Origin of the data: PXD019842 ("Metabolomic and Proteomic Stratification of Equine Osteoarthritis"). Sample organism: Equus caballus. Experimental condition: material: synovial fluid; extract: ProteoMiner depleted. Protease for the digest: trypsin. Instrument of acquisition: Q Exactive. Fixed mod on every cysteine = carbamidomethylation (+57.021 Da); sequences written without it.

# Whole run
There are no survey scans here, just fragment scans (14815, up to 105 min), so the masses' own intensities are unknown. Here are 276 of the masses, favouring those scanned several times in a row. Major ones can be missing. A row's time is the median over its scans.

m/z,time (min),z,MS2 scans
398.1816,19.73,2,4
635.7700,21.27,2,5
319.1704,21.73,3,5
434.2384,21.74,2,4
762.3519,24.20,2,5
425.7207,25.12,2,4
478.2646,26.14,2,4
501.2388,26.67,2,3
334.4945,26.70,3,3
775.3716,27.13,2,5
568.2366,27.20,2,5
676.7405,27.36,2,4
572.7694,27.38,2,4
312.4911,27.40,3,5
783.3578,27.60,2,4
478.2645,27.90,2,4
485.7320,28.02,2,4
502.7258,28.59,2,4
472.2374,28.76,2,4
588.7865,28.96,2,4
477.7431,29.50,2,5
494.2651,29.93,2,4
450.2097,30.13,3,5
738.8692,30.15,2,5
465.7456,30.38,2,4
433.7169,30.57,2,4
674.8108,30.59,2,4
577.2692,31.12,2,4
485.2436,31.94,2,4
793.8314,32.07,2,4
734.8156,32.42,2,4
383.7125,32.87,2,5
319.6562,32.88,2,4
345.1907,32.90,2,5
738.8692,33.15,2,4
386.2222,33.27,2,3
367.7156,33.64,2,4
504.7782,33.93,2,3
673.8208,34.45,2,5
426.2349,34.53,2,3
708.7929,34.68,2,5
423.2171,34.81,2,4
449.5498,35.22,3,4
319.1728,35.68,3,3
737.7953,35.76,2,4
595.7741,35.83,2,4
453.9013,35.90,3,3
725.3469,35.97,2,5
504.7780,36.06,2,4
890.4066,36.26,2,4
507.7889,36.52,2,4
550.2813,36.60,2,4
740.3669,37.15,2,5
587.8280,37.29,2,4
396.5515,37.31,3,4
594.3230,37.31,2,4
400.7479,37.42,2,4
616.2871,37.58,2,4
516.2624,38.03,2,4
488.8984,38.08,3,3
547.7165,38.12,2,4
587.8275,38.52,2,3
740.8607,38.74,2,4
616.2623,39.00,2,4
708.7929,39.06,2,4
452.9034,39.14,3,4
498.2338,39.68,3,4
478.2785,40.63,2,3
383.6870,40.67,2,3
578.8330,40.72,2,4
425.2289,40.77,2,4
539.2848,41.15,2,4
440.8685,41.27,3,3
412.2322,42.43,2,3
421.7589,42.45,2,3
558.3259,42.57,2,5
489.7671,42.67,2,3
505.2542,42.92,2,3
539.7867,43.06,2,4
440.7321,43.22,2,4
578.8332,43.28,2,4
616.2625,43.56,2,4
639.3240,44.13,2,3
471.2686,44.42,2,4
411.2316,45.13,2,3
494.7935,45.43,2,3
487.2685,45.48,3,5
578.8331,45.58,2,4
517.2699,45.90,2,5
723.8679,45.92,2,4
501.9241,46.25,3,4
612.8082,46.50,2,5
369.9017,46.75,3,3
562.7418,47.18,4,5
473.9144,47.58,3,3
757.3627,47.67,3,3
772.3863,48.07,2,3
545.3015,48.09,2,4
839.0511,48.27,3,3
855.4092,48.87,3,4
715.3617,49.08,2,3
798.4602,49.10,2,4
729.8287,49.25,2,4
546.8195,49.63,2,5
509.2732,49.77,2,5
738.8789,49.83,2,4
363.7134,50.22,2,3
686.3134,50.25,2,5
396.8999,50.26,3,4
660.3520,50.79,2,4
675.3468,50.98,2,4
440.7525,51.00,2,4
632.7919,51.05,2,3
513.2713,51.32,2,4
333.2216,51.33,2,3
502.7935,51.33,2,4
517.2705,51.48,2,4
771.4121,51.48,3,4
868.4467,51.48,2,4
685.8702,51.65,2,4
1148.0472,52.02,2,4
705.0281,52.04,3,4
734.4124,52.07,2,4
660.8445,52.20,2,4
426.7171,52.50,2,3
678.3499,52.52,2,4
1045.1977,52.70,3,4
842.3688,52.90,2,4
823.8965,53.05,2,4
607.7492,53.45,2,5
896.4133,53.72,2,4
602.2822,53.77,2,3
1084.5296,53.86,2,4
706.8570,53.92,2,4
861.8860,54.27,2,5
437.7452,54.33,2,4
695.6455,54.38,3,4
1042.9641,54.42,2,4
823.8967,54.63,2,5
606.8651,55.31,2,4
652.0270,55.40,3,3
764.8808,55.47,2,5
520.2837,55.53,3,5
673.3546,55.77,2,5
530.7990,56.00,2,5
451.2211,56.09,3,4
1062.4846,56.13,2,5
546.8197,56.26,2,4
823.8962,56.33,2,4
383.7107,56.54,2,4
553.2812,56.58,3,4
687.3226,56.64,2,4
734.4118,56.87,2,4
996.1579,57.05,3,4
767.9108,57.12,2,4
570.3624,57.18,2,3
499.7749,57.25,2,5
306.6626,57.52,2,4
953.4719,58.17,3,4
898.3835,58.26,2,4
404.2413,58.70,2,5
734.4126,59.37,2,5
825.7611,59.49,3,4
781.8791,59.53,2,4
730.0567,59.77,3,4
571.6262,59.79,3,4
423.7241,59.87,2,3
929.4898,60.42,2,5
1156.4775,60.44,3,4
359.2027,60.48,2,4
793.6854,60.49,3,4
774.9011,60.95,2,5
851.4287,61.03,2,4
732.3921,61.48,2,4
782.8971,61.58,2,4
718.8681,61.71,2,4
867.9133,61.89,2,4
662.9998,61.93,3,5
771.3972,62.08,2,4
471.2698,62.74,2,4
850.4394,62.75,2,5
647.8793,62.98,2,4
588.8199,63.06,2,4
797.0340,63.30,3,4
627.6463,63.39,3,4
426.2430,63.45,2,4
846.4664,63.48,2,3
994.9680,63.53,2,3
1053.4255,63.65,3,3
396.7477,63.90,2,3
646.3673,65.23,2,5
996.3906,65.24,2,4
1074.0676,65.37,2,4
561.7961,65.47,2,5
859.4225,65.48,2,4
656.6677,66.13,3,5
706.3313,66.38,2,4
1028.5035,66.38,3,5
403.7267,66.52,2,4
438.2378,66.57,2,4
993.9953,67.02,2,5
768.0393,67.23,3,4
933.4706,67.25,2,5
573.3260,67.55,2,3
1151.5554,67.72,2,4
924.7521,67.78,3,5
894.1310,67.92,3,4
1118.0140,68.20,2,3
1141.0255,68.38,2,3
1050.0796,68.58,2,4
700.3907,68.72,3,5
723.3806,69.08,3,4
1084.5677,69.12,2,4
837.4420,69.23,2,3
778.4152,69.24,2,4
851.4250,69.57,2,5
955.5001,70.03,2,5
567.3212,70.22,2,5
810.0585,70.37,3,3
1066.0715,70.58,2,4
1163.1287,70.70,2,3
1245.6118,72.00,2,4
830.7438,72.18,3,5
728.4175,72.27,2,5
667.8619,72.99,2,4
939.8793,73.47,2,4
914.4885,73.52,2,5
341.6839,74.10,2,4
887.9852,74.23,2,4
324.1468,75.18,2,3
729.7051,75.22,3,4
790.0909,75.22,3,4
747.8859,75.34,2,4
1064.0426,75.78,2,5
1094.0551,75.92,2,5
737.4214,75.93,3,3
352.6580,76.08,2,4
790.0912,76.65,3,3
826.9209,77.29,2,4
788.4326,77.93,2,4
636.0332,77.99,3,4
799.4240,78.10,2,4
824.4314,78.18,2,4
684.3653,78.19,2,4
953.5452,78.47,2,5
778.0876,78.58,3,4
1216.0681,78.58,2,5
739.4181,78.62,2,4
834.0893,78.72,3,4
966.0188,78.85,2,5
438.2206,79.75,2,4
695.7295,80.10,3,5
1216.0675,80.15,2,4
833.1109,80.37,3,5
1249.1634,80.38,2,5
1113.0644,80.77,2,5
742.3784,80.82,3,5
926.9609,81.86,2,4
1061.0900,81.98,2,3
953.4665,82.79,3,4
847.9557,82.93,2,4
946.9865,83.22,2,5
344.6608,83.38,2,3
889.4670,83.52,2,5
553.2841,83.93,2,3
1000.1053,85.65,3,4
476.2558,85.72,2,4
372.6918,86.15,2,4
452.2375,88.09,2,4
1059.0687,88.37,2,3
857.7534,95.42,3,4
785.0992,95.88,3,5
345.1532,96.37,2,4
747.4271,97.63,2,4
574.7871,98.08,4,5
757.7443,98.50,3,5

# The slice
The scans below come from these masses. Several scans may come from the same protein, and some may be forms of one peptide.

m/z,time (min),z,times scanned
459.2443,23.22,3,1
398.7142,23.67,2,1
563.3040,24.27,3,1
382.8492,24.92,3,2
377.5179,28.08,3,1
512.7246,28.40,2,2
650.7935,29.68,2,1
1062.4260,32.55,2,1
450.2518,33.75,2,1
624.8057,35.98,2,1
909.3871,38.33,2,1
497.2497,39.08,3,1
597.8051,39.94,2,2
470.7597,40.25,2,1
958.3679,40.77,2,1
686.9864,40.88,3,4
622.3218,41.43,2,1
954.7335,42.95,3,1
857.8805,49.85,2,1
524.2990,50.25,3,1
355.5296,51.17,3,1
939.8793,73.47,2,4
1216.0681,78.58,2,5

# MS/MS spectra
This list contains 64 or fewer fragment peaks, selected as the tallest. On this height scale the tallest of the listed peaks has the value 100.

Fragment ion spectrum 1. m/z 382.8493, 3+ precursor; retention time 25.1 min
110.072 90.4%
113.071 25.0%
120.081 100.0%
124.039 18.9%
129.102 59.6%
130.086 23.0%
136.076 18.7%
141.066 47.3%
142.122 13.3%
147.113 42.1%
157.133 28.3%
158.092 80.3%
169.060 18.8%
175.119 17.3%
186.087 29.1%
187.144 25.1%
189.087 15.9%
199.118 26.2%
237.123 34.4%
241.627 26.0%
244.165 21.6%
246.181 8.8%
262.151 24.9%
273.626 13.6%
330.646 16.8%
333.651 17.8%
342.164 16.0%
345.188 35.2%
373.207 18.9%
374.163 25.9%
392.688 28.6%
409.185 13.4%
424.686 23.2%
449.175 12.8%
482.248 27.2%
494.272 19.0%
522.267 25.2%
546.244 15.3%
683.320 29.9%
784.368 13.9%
Fragment ions: y1 +R at 175.119, y2 +S at 262.151, y3 +M[Oxidation] at 409.185, y4 +H at 546.244, y4++ at 273.626, y5++ +N at 330.646, y6++ +S at 374.163, y7++ +T at 424.686, b2 +NA at 186.087, y3-CH4SO at 345.188, y4-CH4SO at 482.248, y4-CH4SO++ at 241.627, y6-CH4SO at 683.320, y6-CH4SO++ at 342.164, y7-CH4SO at 784.368, y7-CH4SO++ at 392.688, b2-NH3 at 169.060, a2 at 158.092, int(AITS) at 373.207, Imm-H at 110.072
Peptide: NAITSNHM[Oxidation]SR
Assignment confidence: firm
Protein: Complement factor H (CFH, F6ZQ77)

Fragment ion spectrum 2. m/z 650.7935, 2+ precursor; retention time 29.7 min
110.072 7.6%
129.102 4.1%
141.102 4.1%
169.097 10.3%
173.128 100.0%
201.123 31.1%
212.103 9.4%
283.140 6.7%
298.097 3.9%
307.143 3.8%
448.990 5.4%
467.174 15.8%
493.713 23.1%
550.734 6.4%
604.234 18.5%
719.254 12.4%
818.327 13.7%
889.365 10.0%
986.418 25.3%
Fragment ions: y2 +CK at 307.143, y3 +C at 467.174, y4 +H at 604.234, y5 +D at 719.254, y6 +V at 818.327, y7 +A at 889.365, y8 +P at 986.418, y8++ at 493.713, y9++ +N at 550.734, b2 +SI at 201.123, y1-H2O at 129.102, a2 at 173.128, int(PA-CO) at 141.102, int(PA) at 169.097, int(NP) at 212.103, int(NPA) at 283.140, int(HC) at 298.097, Imm-H at 110.072
Peptide: SINPAVDHCCK
Assignment confidence: firm
Protein: Afamin (AFM, F7B3I5)

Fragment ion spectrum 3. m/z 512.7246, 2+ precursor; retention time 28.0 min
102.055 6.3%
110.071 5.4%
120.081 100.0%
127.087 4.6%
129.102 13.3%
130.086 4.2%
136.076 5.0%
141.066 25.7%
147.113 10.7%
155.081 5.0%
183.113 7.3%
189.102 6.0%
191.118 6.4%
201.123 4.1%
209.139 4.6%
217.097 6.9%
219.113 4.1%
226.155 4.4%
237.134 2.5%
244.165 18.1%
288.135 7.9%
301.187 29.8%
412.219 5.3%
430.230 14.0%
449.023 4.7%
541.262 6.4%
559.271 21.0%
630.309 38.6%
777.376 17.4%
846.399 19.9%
Fragment ions: y1 +K at 147.113, y2 +P at 244.165, y3 +G at 301.187, y4 +E at 430.230, y5 +E at 559.271, y1-H2O at 129.102, y1-NH3 at 130.086, y2-H2O at 226.155, y4-H2O at 412.219, y5-H2O at 541.262, int(GP-CO) at 127.087, int(GP) at 155.081, Imm-E at 102.055, Imm-F at 120.081
Peptide: ACFSEEGPK
Assignment confidence: firm
Protein: Afamin (AFM, F7B3I5)

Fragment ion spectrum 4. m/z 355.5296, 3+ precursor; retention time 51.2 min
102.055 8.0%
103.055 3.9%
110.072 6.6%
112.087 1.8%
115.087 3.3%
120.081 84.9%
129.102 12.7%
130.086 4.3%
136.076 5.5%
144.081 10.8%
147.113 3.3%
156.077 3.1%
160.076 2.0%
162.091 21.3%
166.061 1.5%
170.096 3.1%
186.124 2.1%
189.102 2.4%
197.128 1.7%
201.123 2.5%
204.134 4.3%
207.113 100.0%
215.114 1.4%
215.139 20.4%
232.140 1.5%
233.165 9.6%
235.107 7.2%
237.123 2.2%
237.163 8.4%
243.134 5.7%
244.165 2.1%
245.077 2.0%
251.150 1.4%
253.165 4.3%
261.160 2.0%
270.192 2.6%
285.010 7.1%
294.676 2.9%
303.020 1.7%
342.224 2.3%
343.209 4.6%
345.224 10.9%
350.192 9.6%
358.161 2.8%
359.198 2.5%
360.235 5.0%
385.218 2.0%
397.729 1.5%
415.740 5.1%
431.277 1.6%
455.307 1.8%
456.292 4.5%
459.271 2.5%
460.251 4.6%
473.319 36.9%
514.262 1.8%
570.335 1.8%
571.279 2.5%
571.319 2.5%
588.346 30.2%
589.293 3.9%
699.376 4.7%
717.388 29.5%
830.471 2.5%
Fragment ions: y1 +K at 147.113, y2 +G at 204.134, y3 +R at 360.235, y4 +L at 473.319, y4++ at 237.163, y5 +D at 588.346, y5++ at 294.676, y6 +E at 717.388, y6++ at 359.198, y7 +L at 830.471, y7++ at 415.740, b2 +SF at 235.107, y1-H2O at 129.102, y1-NH3 at 130.086, y2-H2O at 186.124, y3-H2O at 342.224, y3-NH3 at 343.209, y4-H2O at 455.307, y4-NH3 at 456.292, y5-H2O at 570.335, y5-NH3 at 571.319, y6-H2O at 699.376, y6-H2O++ at 350.192, a2 at 207.113, int(LE-CO) at 215.139, int(FL-CO) at 233.165, int(LE) at 243.134, int(ED) at 245.077, int(FL) at 261.160, int(LR) at 270.192, int(LED) at 358.161, int(DLR) at 385.218, int(EDLR) at 514.262, Imm-E at 102.055, Imm-R-NH3 at 112.087, Imm-F at 120.081
Peptide: SFLEDLRGK
Assignment confidence: firm
Protein: BPI fold containing family A member 2 (BPIFA2, F7DU87)

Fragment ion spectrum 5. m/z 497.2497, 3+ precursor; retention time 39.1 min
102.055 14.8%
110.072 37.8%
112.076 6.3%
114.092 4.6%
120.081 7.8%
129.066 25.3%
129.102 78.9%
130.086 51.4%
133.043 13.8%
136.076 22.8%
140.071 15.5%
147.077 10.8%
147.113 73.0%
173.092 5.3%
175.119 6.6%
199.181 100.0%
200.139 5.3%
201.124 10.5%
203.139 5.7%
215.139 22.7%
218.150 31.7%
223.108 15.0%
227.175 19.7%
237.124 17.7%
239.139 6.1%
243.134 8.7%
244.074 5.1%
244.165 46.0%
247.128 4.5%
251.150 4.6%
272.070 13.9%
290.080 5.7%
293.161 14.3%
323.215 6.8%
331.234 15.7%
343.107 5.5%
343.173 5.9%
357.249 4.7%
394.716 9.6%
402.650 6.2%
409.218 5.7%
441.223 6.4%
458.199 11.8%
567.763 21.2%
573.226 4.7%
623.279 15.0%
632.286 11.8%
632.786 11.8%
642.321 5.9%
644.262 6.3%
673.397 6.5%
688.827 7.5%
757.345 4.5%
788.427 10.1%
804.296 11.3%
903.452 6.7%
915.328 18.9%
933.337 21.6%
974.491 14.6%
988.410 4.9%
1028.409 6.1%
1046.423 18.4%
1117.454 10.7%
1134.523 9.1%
Fragment ions: y1 +K at 147.113, y2 +A at 218.150, y3 +L at 331.234, y6 +RAD at 673.397, y7 +D at 788.427, y7++ at 394.716, y8 +D at 903.452, y9 +A at 974.491, y10 +C at 1134.523, y10++ at 567.763, y11++ +E at 632.286, y12++ +L at 688.827, b2 +LL at 227.175, y1-H2O at 129.102, y1-NH3 at 130.086, y2-H2O at 200.139, y2-NH3 at 201.124, y11-H2O++ at 623.279, a2 at 199.181, int(LE-CO) at 215.139, int(LE) at 243.134, int(EC-H2O) at 272.070, int(EC) at 290.080, int(DRA) at 343.173, int(ADDR) at 458.199, Imm-E at 102.055, Imm-C(cam) at 133.043, y11++ 13C at 632.786
Peptide: LLECADDRADLAK
Assignment confidence: firm
Protein: Albumin (ALB, P35747)

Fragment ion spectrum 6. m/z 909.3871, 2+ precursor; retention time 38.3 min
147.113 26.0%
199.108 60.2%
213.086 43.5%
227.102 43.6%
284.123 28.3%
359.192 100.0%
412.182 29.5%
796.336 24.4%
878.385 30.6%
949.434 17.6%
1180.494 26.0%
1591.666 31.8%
Fragment ions: y1 +K at 147.113, y3 +PD at 359.192, y7 at 878.385, y8 +A at 949.434, y10 +CA at 1180.494, y14 at 1591.666, y14++ at 796.336, b2 +PE at 227.102, a2 at 199.108, int(PD) at 213.086, int(PDA) at 284.123, int(PDAQ) at 412.182
Peptide: PEPDAQCAAFQEDPDK
Assignment confidence: good
Protein: Albumin (ALB, P35747)

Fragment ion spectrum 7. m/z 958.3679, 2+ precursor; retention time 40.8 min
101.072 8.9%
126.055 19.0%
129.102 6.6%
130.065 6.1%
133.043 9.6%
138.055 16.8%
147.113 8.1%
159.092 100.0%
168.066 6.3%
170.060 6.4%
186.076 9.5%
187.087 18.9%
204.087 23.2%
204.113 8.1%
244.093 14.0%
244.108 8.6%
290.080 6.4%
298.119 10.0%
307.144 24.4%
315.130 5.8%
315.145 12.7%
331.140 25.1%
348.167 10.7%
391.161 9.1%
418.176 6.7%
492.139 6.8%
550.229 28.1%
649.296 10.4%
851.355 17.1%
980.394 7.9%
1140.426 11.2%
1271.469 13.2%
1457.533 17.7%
Fragment ions: y1 +K at 147.113, y2 +C at 307.144, y4 +NE at 550.229, y5 +V at 649.296, y7 +SD at 851.355, y8 +E at 980.394, y9 +C at 1140.426, y10 +M at 1271.469, y12 +GE at 1457.533, b3 +SGW at 331.140, y1-H2O at 129.102, y3-H2O at 418.176, int(NE) at 244.093, int(GW) at 244.108, int(CE) at 290.080, int(QGE) at 315.130, int(WQ) at 315.145, int(CESD) at 492.139, Imm-Q at 101.072, Imm-C(cam) at 133.043, Imm-W at 159.092
Peptide: SGWQGEMCESDVNECK
Assignment confidence: firm
Protein: Vitamin K-dependent protein S (PROS1, A0A3Q2HAN3)

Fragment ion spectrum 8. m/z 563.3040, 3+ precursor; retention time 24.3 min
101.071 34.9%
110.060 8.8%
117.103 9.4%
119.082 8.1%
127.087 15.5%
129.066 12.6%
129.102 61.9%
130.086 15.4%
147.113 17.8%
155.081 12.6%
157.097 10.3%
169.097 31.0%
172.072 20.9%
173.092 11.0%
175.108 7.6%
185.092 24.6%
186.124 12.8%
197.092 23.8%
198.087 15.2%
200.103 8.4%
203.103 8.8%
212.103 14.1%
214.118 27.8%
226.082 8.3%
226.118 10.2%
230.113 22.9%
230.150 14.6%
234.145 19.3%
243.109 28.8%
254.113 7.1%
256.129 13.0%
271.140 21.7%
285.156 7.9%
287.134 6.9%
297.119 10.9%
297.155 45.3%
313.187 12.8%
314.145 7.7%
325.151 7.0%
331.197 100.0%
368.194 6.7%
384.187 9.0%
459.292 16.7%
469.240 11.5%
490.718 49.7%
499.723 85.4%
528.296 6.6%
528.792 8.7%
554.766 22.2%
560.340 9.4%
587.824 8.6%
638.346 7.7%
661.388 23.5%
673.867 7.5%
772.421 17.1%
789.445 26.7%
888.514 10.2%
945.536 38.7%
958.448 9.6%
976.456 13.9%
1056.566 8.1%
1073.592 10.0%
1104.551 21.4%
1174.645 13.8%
Fragment ions: y1 +K at 147.113, y2 +S at 234.145, y3 +P at 331.197, y4 +K at 459.292, y4++ at 230.150, y5 +T at 560.340, y6 +T at 661.388, y7 +Q at 789.445, y8 +V at 888.514, y9 +G at 945.536, y10 +Q at 1073.592, y11 +T at 1174.645, y11++ at 587.824, y12++ +T at 638.346, y13++ +A at 673.867, b2 +VN at 214.118, b3 +G at 271.140, y1-H2O at 129.102, y1-NH3 at 130.086, y3-H2O at 313.187, y3-H2O++ at 157.097, y7-NH3 at 772.421, y10-NH3 at 1056.566, y10-H2O++ at 528.296, y10-NH3++ at 528.792, b2-NH3 at 197.092, b3-NH3 at 254.113, b4-NH3 at 325.151, a2 at 186.124, int(GA) at 129.066, int(AT-H2O) at 155.081, int(NG) at 172.072, int(AT) at 173.092, int(TT-CO) at 175.108, int(PS) at 185.092, int(GAA) at 200.103, int(TT) at 203.103, int(TQ-H2O) at 212.103, int(TQ) at 230.113, int(NGA) at 243.109, int(QGV) at 285.156, int(TQG) at 287.134, int(NGAA) at 314.145, Imm-Q at 101.071
Peptide: VNGAATTQGVQTTKPSK
Assignment confidence: firm
Protein: Immmunoglobulin lambda light chain variable region (IGL, A0A0A1E981)

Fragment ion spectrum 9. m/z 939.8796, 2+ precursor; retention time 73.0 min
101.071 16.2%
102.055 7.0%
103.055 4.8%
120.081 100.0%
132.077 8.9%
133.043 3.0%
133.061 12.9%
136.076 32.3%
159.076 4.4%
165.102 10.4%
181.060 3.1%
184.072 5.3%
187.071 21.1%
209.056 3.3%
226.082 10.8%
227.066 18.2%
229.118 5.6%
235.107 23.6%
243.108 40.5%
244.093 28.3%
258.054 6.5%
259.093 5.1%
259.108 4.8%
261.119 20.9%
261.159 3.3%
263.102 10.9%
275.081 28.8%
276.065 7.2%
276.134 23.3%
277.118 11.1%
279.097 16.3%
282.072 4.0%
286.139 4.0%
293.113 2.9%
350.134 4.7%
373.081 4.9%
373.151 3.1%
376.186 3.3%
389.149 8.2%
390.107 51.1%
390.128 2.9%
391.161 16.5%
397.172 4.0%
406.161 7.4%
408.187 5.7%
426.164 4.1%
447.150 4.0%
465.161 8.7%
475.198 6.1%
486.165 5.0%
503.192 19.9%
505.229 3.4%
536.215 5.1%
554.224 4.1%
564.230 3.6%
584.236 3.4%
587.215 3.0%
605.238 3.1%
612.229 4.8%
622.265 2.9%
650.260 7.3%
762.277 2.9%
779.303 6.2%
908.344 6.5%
Fragment ions: y1 +N at 133.061, y2 +Q at 261.119, y3 +F at 408.187, b2 +NC at 275.081, b3 +D at 390.107, b4 +L at 503.192, b5 +F at 650.260, b6 +E at 779.303, b7 +E at 908.344, y2-H2O at 243.108, y2-NH3 at 244.093, y3-NH3 at 391.161, b2-NH3 at 258.054, b3-NH3 at 373.081, b4-NH3 at 486.165, b6-NH3 at 762.277, a4 at 475.198, a5 at 622.265, int(GE-CO) at 159.076, int(GE) at 187.071, int(DL) at 229.118, int(DF-CO) at 235.107, int(EE) at 259.093, int(FE-H2O) at 259.108, int(LF) at 261.159, int(DF) at 263.102, int(CD) at 276.065, int(FQ) at 276.134, int(FE) at 277.118, int(YD) at 279.097, int(EVG) at 286.139, int(EY) at 293.113, int(GEY) at 350.134, int(DLF) at 376.186, int(CDL) at 389.149, int(FEE) at 406.161, int(YDF) at 426.164, int(GEYD) at 465.161, int(DLFE) at 505.229, int(CDLF) at 536.215, int(YDFQ) at 554.224, Imm-Q at 101.071, Imm-E at 102.055, Imm-F at 120.081, Imm-C(cam) at 133.043, Imm-Y at 136.076
Peptide: NCDLFEEVGEYDFQN
Assignment confidence: firm
Protein: Albumin (ALB, P35747)

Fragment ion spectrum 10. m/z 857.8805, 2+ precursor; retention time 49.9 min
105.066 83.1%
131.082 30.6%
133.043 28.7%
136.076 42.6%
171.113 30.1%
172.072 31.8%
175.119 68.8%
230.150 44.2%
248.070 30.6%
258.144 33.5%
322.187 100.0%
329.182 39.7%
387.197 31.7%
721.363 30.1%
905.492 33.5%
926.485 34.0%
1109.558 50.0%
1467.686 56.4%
Fragment ions: y1 +R at 175.119, y2 +F at 322.187, y6 at 721.363, y10 at 1109.558, y13 +PTC at 1467.686, b2 +SC at 248.070, int(NG) at 172.072, Imm-C(cam) at 133.043
Peptide: SCPTCSTSLLNGDFR
Assignment confidence: good
Protein: Inter-alpha-trypsin inhibitor heavy chain H1 (ITIH1, A0A9L0S1S1)

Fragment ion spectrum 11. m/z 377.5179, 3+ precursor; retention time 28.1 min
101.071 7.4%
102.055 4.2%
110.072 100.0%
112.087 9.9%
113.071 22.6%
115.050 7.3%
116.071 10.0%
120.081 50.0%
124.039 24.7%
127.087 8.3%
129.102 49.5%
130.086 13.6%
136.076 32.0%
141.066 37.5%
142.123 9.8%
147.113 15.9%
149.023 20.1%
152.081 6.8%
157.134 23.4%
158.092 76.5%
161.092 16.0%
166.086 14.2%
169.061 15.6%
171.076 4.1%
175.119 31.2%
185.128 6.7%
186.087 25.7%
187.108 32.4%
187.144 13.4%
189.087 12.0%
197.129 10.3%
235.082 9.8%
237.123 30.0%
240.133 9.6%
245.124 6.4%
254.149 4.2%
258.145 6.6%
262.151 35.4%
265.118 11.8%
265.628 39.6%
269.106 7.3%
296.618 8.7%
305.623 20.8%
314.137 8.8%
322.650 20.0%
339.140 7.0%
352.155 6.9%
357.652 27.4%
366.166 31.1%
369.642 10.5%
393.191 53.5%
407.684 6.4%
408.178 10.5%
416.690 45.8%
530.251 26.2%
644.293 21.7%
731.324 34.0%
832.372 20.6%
Relative to scan 1, the neutral mass is about 15.99 Da lighter. Shared peaks include scan 1's b2, y1 and y2. Shifted by that mass, divided by the ion's charge: scan 1's y3 to 393.191, y4 to 530.251, y4++ to 265.628, y5++ to 322.650, y6++ to 366.166.
Fragment ions: y1 +R at 175.119, y2 +S at 262.151, y3 +M at 393.191, y4 +H at 530.251, y4++ at 265.628, y5 +N at 644.293, y5++ at 322.650, y6 +S at 731.324, y6++ at 366.166, y7 +T at 832.372, y7++ at 416.690, b2 +NA at 186.087, y2-NH3 at 245.124, y5-NH3++ at 314.137, y6-NH3++ at 357.652, y7-H2O++ at 407.684, y7-NH3++ at 408.178, b2-NH3 at 169.061, a2 at 158.092, int(AI-CO) at 157.134, int(TS-CO) at 161.092, int(TS-H2O) at 171.076, int(AI) at 185.128, int(TS) at 189.087, int(HM) at 269.106, int(SNH) at 339.140, Imm-H at 110.072, Imm-R-NH3 at 112.087
Peptide: NAITSNHMSR
Assignment confidence: firm
Protein: Complement factor H (CFH, F6ZQ77)

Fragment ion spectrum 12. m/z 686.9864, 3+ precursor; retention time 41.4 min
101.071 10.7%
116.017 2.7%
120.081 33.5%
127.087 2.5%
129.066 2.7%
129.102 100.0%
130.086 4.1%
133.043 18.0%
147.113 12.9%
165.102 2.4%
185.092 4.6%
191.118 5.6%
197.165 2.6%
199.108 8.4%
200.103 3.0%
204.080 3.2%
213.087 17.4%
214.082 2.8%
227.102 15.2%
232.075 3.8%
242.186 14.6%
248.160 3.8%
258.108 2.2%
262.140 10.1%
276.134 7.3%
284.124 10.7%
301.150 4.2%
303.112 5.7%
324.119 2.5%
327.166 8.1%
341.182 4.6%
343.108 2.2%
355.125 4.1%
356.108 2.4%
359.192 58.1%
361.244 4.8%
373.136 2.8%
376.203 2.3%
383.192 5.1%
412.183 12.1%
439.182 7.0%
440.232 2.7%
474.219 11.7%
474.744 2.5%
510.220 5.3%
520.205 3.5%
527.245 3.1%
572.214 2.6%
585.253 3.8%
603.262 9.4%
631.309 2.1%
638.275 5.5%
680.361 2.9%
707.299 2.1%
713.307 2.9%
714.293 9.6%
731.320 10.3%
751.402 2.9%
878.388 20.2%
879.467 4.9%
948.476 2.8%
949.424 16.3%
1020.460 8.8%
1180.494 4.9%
Compared with scan 6, the neutral mass is about 241.18 Da heavier. The peaks in common include scan 6's y1, y3, y7, y8 and y10.
Fragment ions: y1 +K at 147.113, y2 +D at 262.140, y3 +P at 359.192, y4 +D at 474.219, y5 +E at 603.262, y6 +Q at 731.320, y7 +F at 878.388, y8 +A at 949.424, y9 +A at 1020.460, y10 +C at 1180.494, b2 +LK at 242.186, b6 at 680.361, b7 +A at 751.402, b7++ at 376.203, b8++ +Q at 440.232, y1-H2O at 129.102, y1-NH3 at 130.086, y3-H2O at 341.182, y5-H2O at 585.253, y6-H2O at 713.307, y6-NH3 at 714.293, int(PD-CO) at 185.092, int(PE-CO) at 199.108, int(AQ) at 200.103, int(CA-CO) at 204.080, int(PD) at 213.087, int(PE) at 227.102, int(CA) at 232.075, int(QE) at 258.108, int(FQ) at 276.134, int(PDA) at 284.124, int(CAA) at 303.112, int(QED-H2O) at 355.125, int(QED) at 373.136, int(PDAQ) at 412.183, int(PEPD) at 439.182, int(PEPDA) at 510.220, int(FQED) at 520.205, int(PDAQC) at 572.214, int(PEPDAQ) at 638.275, Imm-Q at 101.071, Imm-F at 120.081, Imm-C(cam) at 133.043
Peptide: LKPEPDAQCAAFQEDPDK
Assignment confidence: firm
Protein: Albumin (ALB, P35747)

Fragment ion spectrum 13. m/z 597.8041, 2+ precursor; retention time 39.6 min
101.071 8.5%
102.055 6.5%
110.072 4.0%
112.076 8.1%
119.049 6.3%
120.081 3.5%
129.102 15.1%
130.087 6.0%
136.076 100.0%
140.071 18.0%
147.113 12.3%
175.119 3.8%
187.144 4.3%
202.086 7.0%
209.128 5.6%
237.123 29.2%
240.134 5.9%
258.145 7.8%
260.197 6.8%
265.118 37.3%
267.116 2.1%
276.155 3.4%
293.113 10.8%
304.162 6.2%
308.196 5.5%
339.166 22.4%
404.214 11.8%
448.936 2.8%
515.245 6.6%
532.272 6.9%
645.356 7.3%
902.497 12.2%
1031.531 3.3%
Fragment ions: y1 +K at 147.113, y2 +E at 276.155, y4 +GA at 404.214, y5 +Q at 532.272, y6 +L at 645.356, y9 +GSL at 902.497, y10 +E at 1031.531, b2 +YE at 293.113, y1-H2O at 129.102, y1-NH3 at 130.087, y2-H2O at 258.145, y5-NH3 at 515.245, a2 at 265.118, Imm-Q at 101.071, Imm-E at 102.055, Imm-Y at 136.076
Peptide: YEGSLLQGAEK
Assignment confidence: firm
Protein: Complement component C6 (C6, A0A5F5PZ48)

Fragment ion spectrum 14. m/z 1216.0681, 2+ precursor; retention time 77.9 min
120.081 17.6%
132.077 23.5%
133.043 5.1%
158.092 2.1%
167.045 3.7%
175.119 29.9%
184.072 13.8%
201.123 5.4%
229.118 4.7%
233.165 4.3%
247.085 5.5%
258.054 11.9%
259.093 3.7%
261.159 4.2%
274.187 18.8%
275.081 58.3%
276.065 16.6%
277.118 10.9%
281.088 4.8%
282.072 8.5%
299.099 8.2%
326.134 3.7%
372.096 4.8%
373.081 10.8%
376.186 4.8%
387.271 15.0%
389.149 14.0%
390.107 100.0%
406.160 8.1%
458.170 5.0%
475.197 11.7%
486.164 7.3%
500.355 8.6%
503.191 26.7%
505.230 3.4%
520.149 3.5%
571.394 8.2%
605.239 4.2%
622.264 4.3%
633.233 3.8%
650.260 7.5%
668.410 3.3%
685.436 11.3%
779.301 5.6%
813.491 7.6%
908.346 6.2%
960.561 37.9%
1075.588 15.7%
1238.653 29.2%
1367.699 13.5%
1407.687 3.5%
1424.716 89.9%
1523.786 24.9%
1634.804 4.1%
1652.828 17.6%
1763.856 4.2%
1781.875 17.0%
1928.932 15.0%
Compared with scan 9, this peptide measures about 552.38 Da heavier. Shared peaks include that scan's b2, b3, b4, b5, b6 and b7. Moved by the same mass: scan 9's y1 to 685.436 (y6 here), y2 to 813.491 (y7 here), y3 to 960.561 (y8 here).
Fragment ions: y1 +R at 175.119, y2 +V at 274.187, y3 +I at 387.271, y4 +L at 500.355, y5 +A at 571.394, y6 +N at 685.436, y7 +Q at 813.491, y8 +F at 960.561, y9 +D at 1075.588, y10 +Y at 1238.653, y11 +E at 1367.699, y12 +G at 1424.716, y13 +V at 1523.786, y14 +E at 1652.828, y15 +E at 1781.875, y16 +F at 1928.932, b2 +NC at 275.081, b3 +D at 390.107, b4 +L at 503.191, b5 +F at 650.260, b6 +E at 779.301, b7 +E at 908.346, y1-NH3 at 158.092, y6-NH3 at 668.410, y12-NH3 at 1407.687, y14-H2O at 1634.804, y15-H2O at 1763.856, b2-NH3 at 258.054, b3-H2O at 372.096, b3-NH3 at 373.081, b4-NH3 at 486.164, b5-NH3 at 633.233, a2 at 247.085, a4 at 475.197, a5 at 622.264, int(DL-CO) at 201.123, int(DL) at 229.118, int(LF-CO) at 233.165, int(EE) at 259.093, int(LF) at 261.159, int(CD) at 276.065, int(FE) at 277.118, int(DLF) at 376.186, int(CDL) at 389.149, int(FEE) at 406.160, int(DLFE) at 505.230, Imm-F at 120.081, Imm-C(cam) at 133.043
Peptide: NCDLFEEVGEYDFQNALIVR
Assignment confidence: firm
Protein: Albumin (ALB, P35747)

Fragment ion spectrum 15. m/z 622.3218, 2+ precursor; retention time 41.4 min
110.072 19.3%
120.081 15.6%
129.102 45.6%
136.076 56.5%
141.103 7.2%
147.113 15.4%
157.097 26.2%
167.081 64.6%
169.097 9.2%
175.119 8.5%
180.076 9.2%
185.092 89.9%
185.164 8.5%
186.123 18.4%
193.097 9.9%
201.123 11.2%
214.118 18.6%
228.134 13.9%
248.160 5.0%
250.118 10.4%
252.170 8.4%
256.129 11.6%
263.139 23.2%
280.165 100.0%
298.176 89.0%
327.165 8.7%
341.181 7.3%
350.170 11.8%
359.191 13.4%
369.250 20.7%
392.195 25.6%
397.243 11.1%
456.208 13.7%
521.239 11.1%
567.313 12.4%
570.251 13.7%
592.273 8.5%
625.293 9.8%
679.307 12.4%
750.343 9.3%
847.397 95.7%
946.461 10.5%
Fragment ions: y1 +K at 147.113, y3 +NM at 392.195, y4 +E at 521.239, y5 +A at 592.273, y6 +S at 679.307, y7 +A at 750.343, y8 +P at 847.397, y9 +V at 946.461, b2 +PS at 185.092, b3 +L at 298.176, b4 +V at 397.243, y1-H2O at 129.102, b2-H2O at 167.081, b3-H2O at 280.165, a2 at 157.097, a4 at 369.250, int(PA-CO) at 141.103, int(PA) at 169.097, int(SL) at 201.123, int(PAS) at 256.129, int(PASA) at 327.165, int(PASAE) at 456.208, int(PASAEN) at 570.251
Peptide: PSLVPASAENMK
Assignment confidence: firm
Protein: Inter-alpha-trypsin inhibitor heavy chain 4 (ITIH4, A0A3Q2H3F6)

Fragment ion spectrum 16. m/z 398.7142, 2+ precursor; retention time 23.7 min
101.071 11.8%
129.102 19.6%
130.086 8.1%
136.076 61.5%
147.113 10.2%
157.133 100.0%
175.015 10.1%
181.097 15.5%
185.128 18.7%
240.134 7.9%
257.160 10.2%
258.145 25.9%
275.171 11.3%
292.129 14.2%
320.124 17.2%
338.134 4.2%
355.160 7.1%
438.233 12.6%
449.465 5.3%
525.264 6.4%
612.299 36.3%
Fragment ions: y1 +K at 147.113, y2 +Q at 275.171, y3 +Y at 438.233, y4 +S at 525.264, y5 +S at 612.299, b2 +AL at 185.128, y1-H2O at 129.102, y1-NH3 at 130.086, y2-H2O at 257.160, y2-NH3 at 258.145, a2 at 157.133, int(YQ) at 292.129, int(SSY-H2O) at 320.124, int(SSY) at 338.134, Imm-Q at 101.071, Imm-Y at 136.076
Peptide: ALSSYQK
Assignment confidence: firm
Protein: Afamin (AFM, F7B3I5)

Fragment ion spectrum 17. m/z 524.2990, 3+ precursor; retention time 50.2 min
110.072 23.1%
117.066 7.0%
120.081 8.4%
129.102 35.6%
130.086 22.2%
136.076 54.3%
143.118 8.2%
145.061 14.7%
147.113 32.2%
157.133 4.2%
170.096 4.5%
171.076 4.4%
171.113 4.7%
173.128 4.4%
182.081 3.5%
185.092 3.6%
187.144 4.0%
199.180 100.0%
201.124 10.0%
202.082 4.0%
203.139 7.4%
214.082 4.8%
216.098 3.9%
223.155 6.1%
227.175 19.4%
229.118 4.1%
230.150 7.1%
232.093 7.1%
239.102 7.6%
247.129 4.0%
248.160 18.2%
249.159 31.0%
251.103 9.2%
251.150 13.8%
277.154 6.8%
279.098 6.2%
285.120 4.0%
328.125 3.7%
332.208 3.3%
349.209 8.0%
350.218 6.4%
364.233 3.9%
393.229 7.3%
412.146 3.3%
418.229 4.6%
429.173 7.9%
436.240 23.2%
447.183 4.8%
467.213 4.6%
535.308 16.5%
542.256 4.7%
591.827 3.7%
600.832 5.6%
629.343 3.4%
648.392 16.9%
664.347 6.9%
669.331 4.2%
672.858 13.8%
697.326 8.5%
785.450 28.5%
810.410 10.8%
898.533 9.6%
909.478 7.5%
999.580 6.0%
Fragment ions: y1 +K at 147.113, y2 +T at 248.160, y3 +T at 349.209, y4 +S at 436.240, y5 +V at 535.308, y6 +L at 648.392, y7 +H at 785.450, y7++ at 393.229, y8 +L at 898.533, y9 +T at 999.580, y11++ +SN at 600.832, y12++ +G at 629.343, y13++ +S at 672.858, b2 +LL at 227.175, y1-H2O at 129.102, y1-NH3 at 130.086, y2-H2O at 230.150, y4-H2O at 418.229, y11-H2O++ at 591.827, y13-NH3++ at 664.347, a2 at 199.180, int(SG-CO) at 117.066, int(SG) at 145.061, int(LS-CO) at 173.128, int(LS) at 201.124, int(SN) at 202.082, int(SGS-H2O) at 214.082, int(NT) at 216.098, int(LH-CO) at 223.155, int(SGS) at 232.093, int(LH) at 251.150, int(HLV) at 350.218, int(LHL) at 364.233, Imm-H at 110.072
Peptide: LLSGSNTLHLVSTTK
Assignment confidence: firm
Protein: Apolipoprotein B (APOB, A0A3Q2HRX3)

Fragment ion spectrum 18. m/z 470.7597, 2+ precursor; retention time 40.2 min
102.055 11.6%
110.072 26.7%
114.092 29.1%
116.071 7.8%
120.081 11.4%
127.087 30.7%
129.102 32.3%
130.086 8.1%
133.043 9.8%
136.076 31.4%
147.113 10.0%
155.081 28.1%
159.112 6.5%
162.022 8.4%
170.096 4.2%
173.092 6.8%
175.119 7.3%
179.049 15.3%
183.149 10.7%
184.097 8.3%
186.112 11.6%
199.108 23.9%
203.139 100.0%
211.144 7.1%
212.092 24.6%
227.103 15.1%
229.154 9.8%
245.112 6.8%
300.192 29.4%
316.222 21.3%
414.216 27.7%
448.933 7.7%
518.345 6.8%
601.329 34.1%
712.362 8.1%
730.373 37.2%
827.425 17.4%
Fragment ions: y1 +P at 116.071, y2 +L at 229.154, y5 +SER at 601.329, y6 +E at 730.373, y7 +P at 827.425, y7++ at 414.216, b2 +LP at 211.144, b6 at 712.362, a2 at 183.149, Imm-E at 102.055
Peptide: LPESERLP
Assignment confidence: firm
Protein: Albumin (ALB, P35747)

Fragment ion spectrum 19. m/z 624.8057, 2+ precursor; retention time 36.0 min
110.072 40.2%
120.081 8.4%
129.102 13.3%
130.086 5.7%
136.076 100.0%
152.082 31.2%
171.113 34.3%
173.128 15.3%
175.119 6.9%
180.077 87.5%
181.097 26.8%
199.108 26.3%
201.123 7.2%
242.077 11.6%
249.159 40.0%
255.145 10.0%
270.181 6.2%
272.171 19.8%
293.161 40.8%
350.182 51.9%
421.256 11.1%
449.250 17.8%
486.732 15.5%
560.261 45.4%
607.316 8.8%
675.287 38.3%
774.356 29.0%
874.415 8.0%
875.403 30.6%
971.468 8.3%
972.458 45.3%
Fragment ions: y1 +R at 175.119, y2 +P at 272.171, y4 +CQ at 560.261, y5 +N[Deamidated] at 675.287, y6 +V at 774.356, y7 +T at 875.403, y8 +P at 972.458, y8++ at 486.732, y2-NH3 at 255.145, a2 at 249.159, int(PT-CO) at 171.113, int(TV-CO) at 173.128, int(PT-H2O) at 181.097, int(PT) at 199.108, int(TV) at 201.123, Imm-Y at 136.076
Peptide: IYPTVN[Deamidated]CQPR
Assignment confidence: firm
Protein: Thiol proteinase inhibitor (KNG1, A0A5F5PUE2)

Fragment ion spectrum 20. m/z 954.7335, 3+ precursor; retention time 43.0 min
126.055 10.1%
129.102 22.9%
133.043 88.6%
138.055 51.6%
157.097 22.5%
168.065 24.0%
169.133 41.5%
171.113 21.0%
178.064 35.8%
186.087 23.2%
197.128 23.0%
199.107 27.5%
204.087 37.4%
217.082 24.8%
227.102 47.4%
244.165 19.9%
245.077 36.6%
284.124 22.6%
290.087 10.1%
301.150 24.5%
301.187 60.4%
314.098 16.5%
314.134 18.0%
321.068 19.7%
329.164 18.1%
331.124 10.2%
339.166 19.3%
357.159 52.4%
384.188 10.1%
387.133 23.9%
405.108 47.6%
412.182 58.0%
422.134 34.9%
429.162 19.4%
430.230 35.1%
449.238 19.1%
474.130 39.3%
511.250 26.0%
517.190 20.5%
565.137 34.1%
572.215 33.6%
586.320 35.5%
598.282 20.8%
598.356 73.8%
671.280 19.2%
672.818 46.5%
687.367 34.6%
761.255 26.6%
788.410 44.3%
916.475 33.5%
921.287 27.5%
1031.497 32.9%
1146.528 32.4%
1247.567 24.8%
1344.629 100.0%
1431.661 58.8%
Fragment ions: y2 +PK at 244.165, y3 +G at 301.187, y4 +E at 430.230, y6 +GV at 586.320, y7 +T at 687.367, y8 +T at 788.410, y9 +Q at 916.475, y10 +D at 1031.497, y11 +D at 1146.528, y12 +T at 1247.567, y13 +P at 1344.629, y13++ at 672.818, y14 +S at 1431.661, b2 +DE at 245.077, b3 +C at 405.108, b4 +C at 565.137, b6 +PV at 761.255, b7 +C at 921.287, y1-H2O at 129.102, a2 at 217.082, int(GV) at 157.097, int(PV-CO) at 169.133, int(PT-CO) at 171.113, int(GQ) at 186.087, int(PV) at 197.128, int(PT) at 199.107, int(PE) at 227.102, int(PEG) at 284.124, int(PTD) at 314.134, int(CC) at 321.068, int(CPV) at 357.159, int(CPE) at 387.133, int(PEGQ) at 412.182, int(PTDD) at 429.162, int(PEGQV) at 511.250, int(CCPV) at 517.190, int(PEGQVS) at 598.282, Imm-C(cam) at 133.043
Peptide: DECCPVCPEGQVSPTDDQTTGVEGPK
Assignment confidence: firm
Protein: Collagen type I alpha 1 chain (COL1A1, A0A9L0RB71)

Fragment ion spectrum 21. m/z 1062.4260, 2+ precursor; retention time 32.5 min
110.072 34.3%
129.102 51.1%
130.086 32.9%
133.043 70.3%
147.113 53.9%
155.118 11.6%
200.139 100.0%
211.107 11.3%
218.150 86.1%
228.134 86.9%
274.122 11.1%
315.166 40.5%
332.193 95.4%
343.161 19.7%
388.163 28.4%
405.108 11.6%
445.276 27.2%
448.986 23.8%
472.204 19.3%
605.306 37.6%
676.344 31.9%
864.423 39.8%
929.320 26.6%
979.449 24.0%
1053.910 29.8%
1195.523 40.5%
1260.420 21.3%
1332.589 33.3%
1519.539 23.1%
Fragment ions: y1 +K at 147.113, y2 +A at 218.150, y3 +N at 332.193, y4 +L at 445.276, y5 +C at 605.306, y6 +A at 676.344, y8 +ST at 864.423, y9 +D at 979.449, y11 +SE at 1195.523, y12 +H at 1332.589, b2 +NL at 228.134, b3 +D at 343.161, b4 +E at 472.204, b7 +CCH at 929.320, b10 +SED at 1260.420, b13 +STA at 1519.539, y1-H2O at 129.102, y1-NH3 at 130.086, b2-NH3 at 211.107, a2 at 200.139, a3 at 315.166, precursor-NH3++ at 1053.910, int(CL) at 274.122, int(CLN) at 388.163, int(DEC) at 405.108, Imm-H at 110.072, Imm-C(cam) at 133.043
Peptide: NLDECCHSEDSTACLNAK
Assignment confidence: firm
Protein: Vitamin D-binding protein (GC, F6T0P6)

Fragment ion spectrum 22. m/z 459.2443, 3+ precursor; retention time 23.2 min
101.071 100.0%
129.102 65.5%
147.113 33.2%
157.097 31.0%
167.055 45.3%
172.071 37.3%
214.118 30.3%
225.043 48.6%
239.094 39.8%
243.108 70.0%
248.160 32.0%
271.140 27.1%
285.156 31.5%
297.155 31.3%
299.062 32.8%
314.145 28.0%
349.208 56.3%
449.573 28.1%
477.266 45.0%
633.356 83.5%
Relative to scan 8, this peptide measures about 312.18 Da lighter. The peaks in common include that scan's b2, b3 and y1. Moved by the same mass: scan 8's y5 to 248.160 (y2 here), y6 to 349.208 (y3 here), y7 to 477.266 (y4 here), y9 to 633.356 (y6 here).
Fragment ions: y1 +K at 147.113, y2 +T at 248.160, y3 +T at 349.208, y4 +Q at 477.266, y6 +GV at 633.356, b2 +VN at 214.118, b3 +G at 271.140, y1-H2O at 129.102, int(NGA) at 243.108, int(QGV) at 285.156, int(NGAA) at 314.145, Imm-Q at 101.071
Peptide: VNGAATTQGVQTTK
Assignment confidence: firm
Protein: Immmunoglobulin lambda light chain variable region (IGL, A0A0A1E981)

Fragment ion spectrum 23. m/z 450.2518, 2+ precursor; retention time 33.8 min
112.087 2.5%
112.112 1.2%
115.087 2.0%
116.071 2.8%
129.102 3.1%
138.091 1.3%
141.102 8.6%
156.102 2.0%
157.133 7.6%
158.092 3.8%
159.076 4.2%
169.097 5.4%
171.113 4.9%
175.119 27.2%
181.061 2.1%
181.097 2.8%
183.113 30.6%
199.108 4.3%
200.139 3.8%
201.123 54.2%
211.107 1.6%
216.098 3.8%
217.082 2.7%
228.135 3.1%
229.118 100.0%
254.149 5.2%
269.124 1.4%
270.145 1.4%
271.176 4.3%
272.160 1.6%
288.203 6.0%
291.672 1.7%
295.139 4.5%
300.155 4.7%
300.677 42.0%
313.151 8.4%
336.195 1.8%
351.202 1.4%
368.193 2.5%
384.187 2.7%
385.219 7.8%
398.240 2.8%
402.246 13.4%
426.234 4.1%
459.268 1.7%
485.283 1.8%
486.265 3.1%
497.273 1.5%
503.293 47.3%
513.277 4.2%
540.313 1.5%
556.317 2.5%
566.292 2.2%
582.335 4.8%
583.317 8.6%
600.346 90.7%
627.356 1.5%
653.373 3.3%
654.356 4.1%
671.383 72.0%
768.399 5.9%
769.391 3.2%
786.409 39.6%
Fragment ions: y1 +R at 175.119, y2 +L at 288.203, y3 +N at 402.246, y4 +T at 503.293, y5 +P at 600.346, y5++ at 300.677, y6 +A at 671.383, y6++ at 336.195, y7 +D at 786.409, b2 +LD at 229.118, b3 +A at 300.155, y1-NH3 at 158.092, y2-NH3 at 271.176, y3-NH3 at 385.219, y4-H2O at 485.283, y4-NH3 at 486.265, y5-H2O at 582.335, y5-NH3 at 583.317, y5-H2O++ at 291.672, y6-H2O at 653.373, y6-NH3 at 654.356, y7-H2O at 768.399, b2-H2O at 211.107, a2 at 201.123, a3 at 272.160, int(AP-CO) at 141.102, int(AP) at 169.097, int(PT-CO) at 171.113, int(PT-H2O) at 181.097, int(PT) at 199.108, int(NL-CO) at 200.139, int(TN) at 216.098, int(NL) at 228.135, int(APT) at 270.145, int(PTN-H2O) at 295.139, int(PTN) at 313.151, int(APTN) at 384.187, int(PTNL) at 426.234, Imm-R-NH3 at 112.087
Peptide: LDAPTNLR
Assignment confidence: firm
Protein: Fibronectin (FN1, Q28377)

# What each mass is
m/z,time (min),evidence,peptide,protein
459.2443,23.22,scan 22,VNGAATTQGVQTTK,IGL
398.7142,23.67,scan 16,ALSSYQK,AFM
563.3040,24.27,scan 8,VNGAATTQGVQTTKPSK,IGL
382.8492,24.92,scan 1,NAITSNHM[Oxidation]SR,CFH
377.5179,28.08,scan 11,NAITSNHMSR,CFH
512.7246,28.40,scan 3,ACFSEEGPK,AFM
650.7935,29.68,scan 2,SINPAVDHCCK,AFM
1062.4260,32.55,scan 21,NLDECCHSEDSTACLNAK,Vitamin D-binding protein (F6T0P6)
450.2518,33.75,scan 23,LDAPTNLR,FN1
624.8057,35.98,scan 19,IYPTVN[Deamidated]CQPR,KNG1
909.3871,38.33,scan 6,PEPDAQCAAFQEDPDK,ALB
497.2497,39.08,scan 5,LLECADDRADLAK,ALB
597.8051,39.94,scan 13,YEGSLLQGAEK,Complement component C6 (A0A5F5PZ48)
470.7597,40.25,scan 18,LPESERLP,ALB
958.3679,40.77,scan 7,SGWQGEMCESDVNECK,PROS1
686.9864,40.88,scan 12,LKPEPDAQCAAFQEDPDK,ALB
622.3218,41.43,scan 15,PSLVPASAENMK,ITIH4
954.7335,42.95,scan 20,DECCPVCPEGQVSPTDDQTTGVEGPK,COL1A1
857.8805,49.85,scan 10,SCPTCSTSLLNGDFR,ITIH1
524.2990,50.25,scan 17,LLSGSNTLHLVSTTK,APOB
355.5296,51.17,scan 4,SFLEDLRGK,BPIFA2
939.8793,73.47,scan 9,NCDLFEEVGEYDFQN,ALB
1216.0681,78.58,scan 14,NCDLFEEVGEYDFQNALIVR,ALB

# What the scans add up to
- Scans 2, 3 and 16: 3 peptides of Afamin (AFM, F7B3I5). These scans cover residues 215-221, 490-500 and 588-596 of its 604 residues.
- Scans 5, 6, 9, 12, 14 and 18: 6 peptides of Albumin (ALB, P35747). These scans cover residues 139-156, 273-285, 414-433 and 463-470 of its 607 residues.
- Scans 8 and 22: 2 peptides of Immmunoglobulin lambda light chain variable region (IGL, A0A0A1E981). These scans cover residues 174-190 of its 225 residues.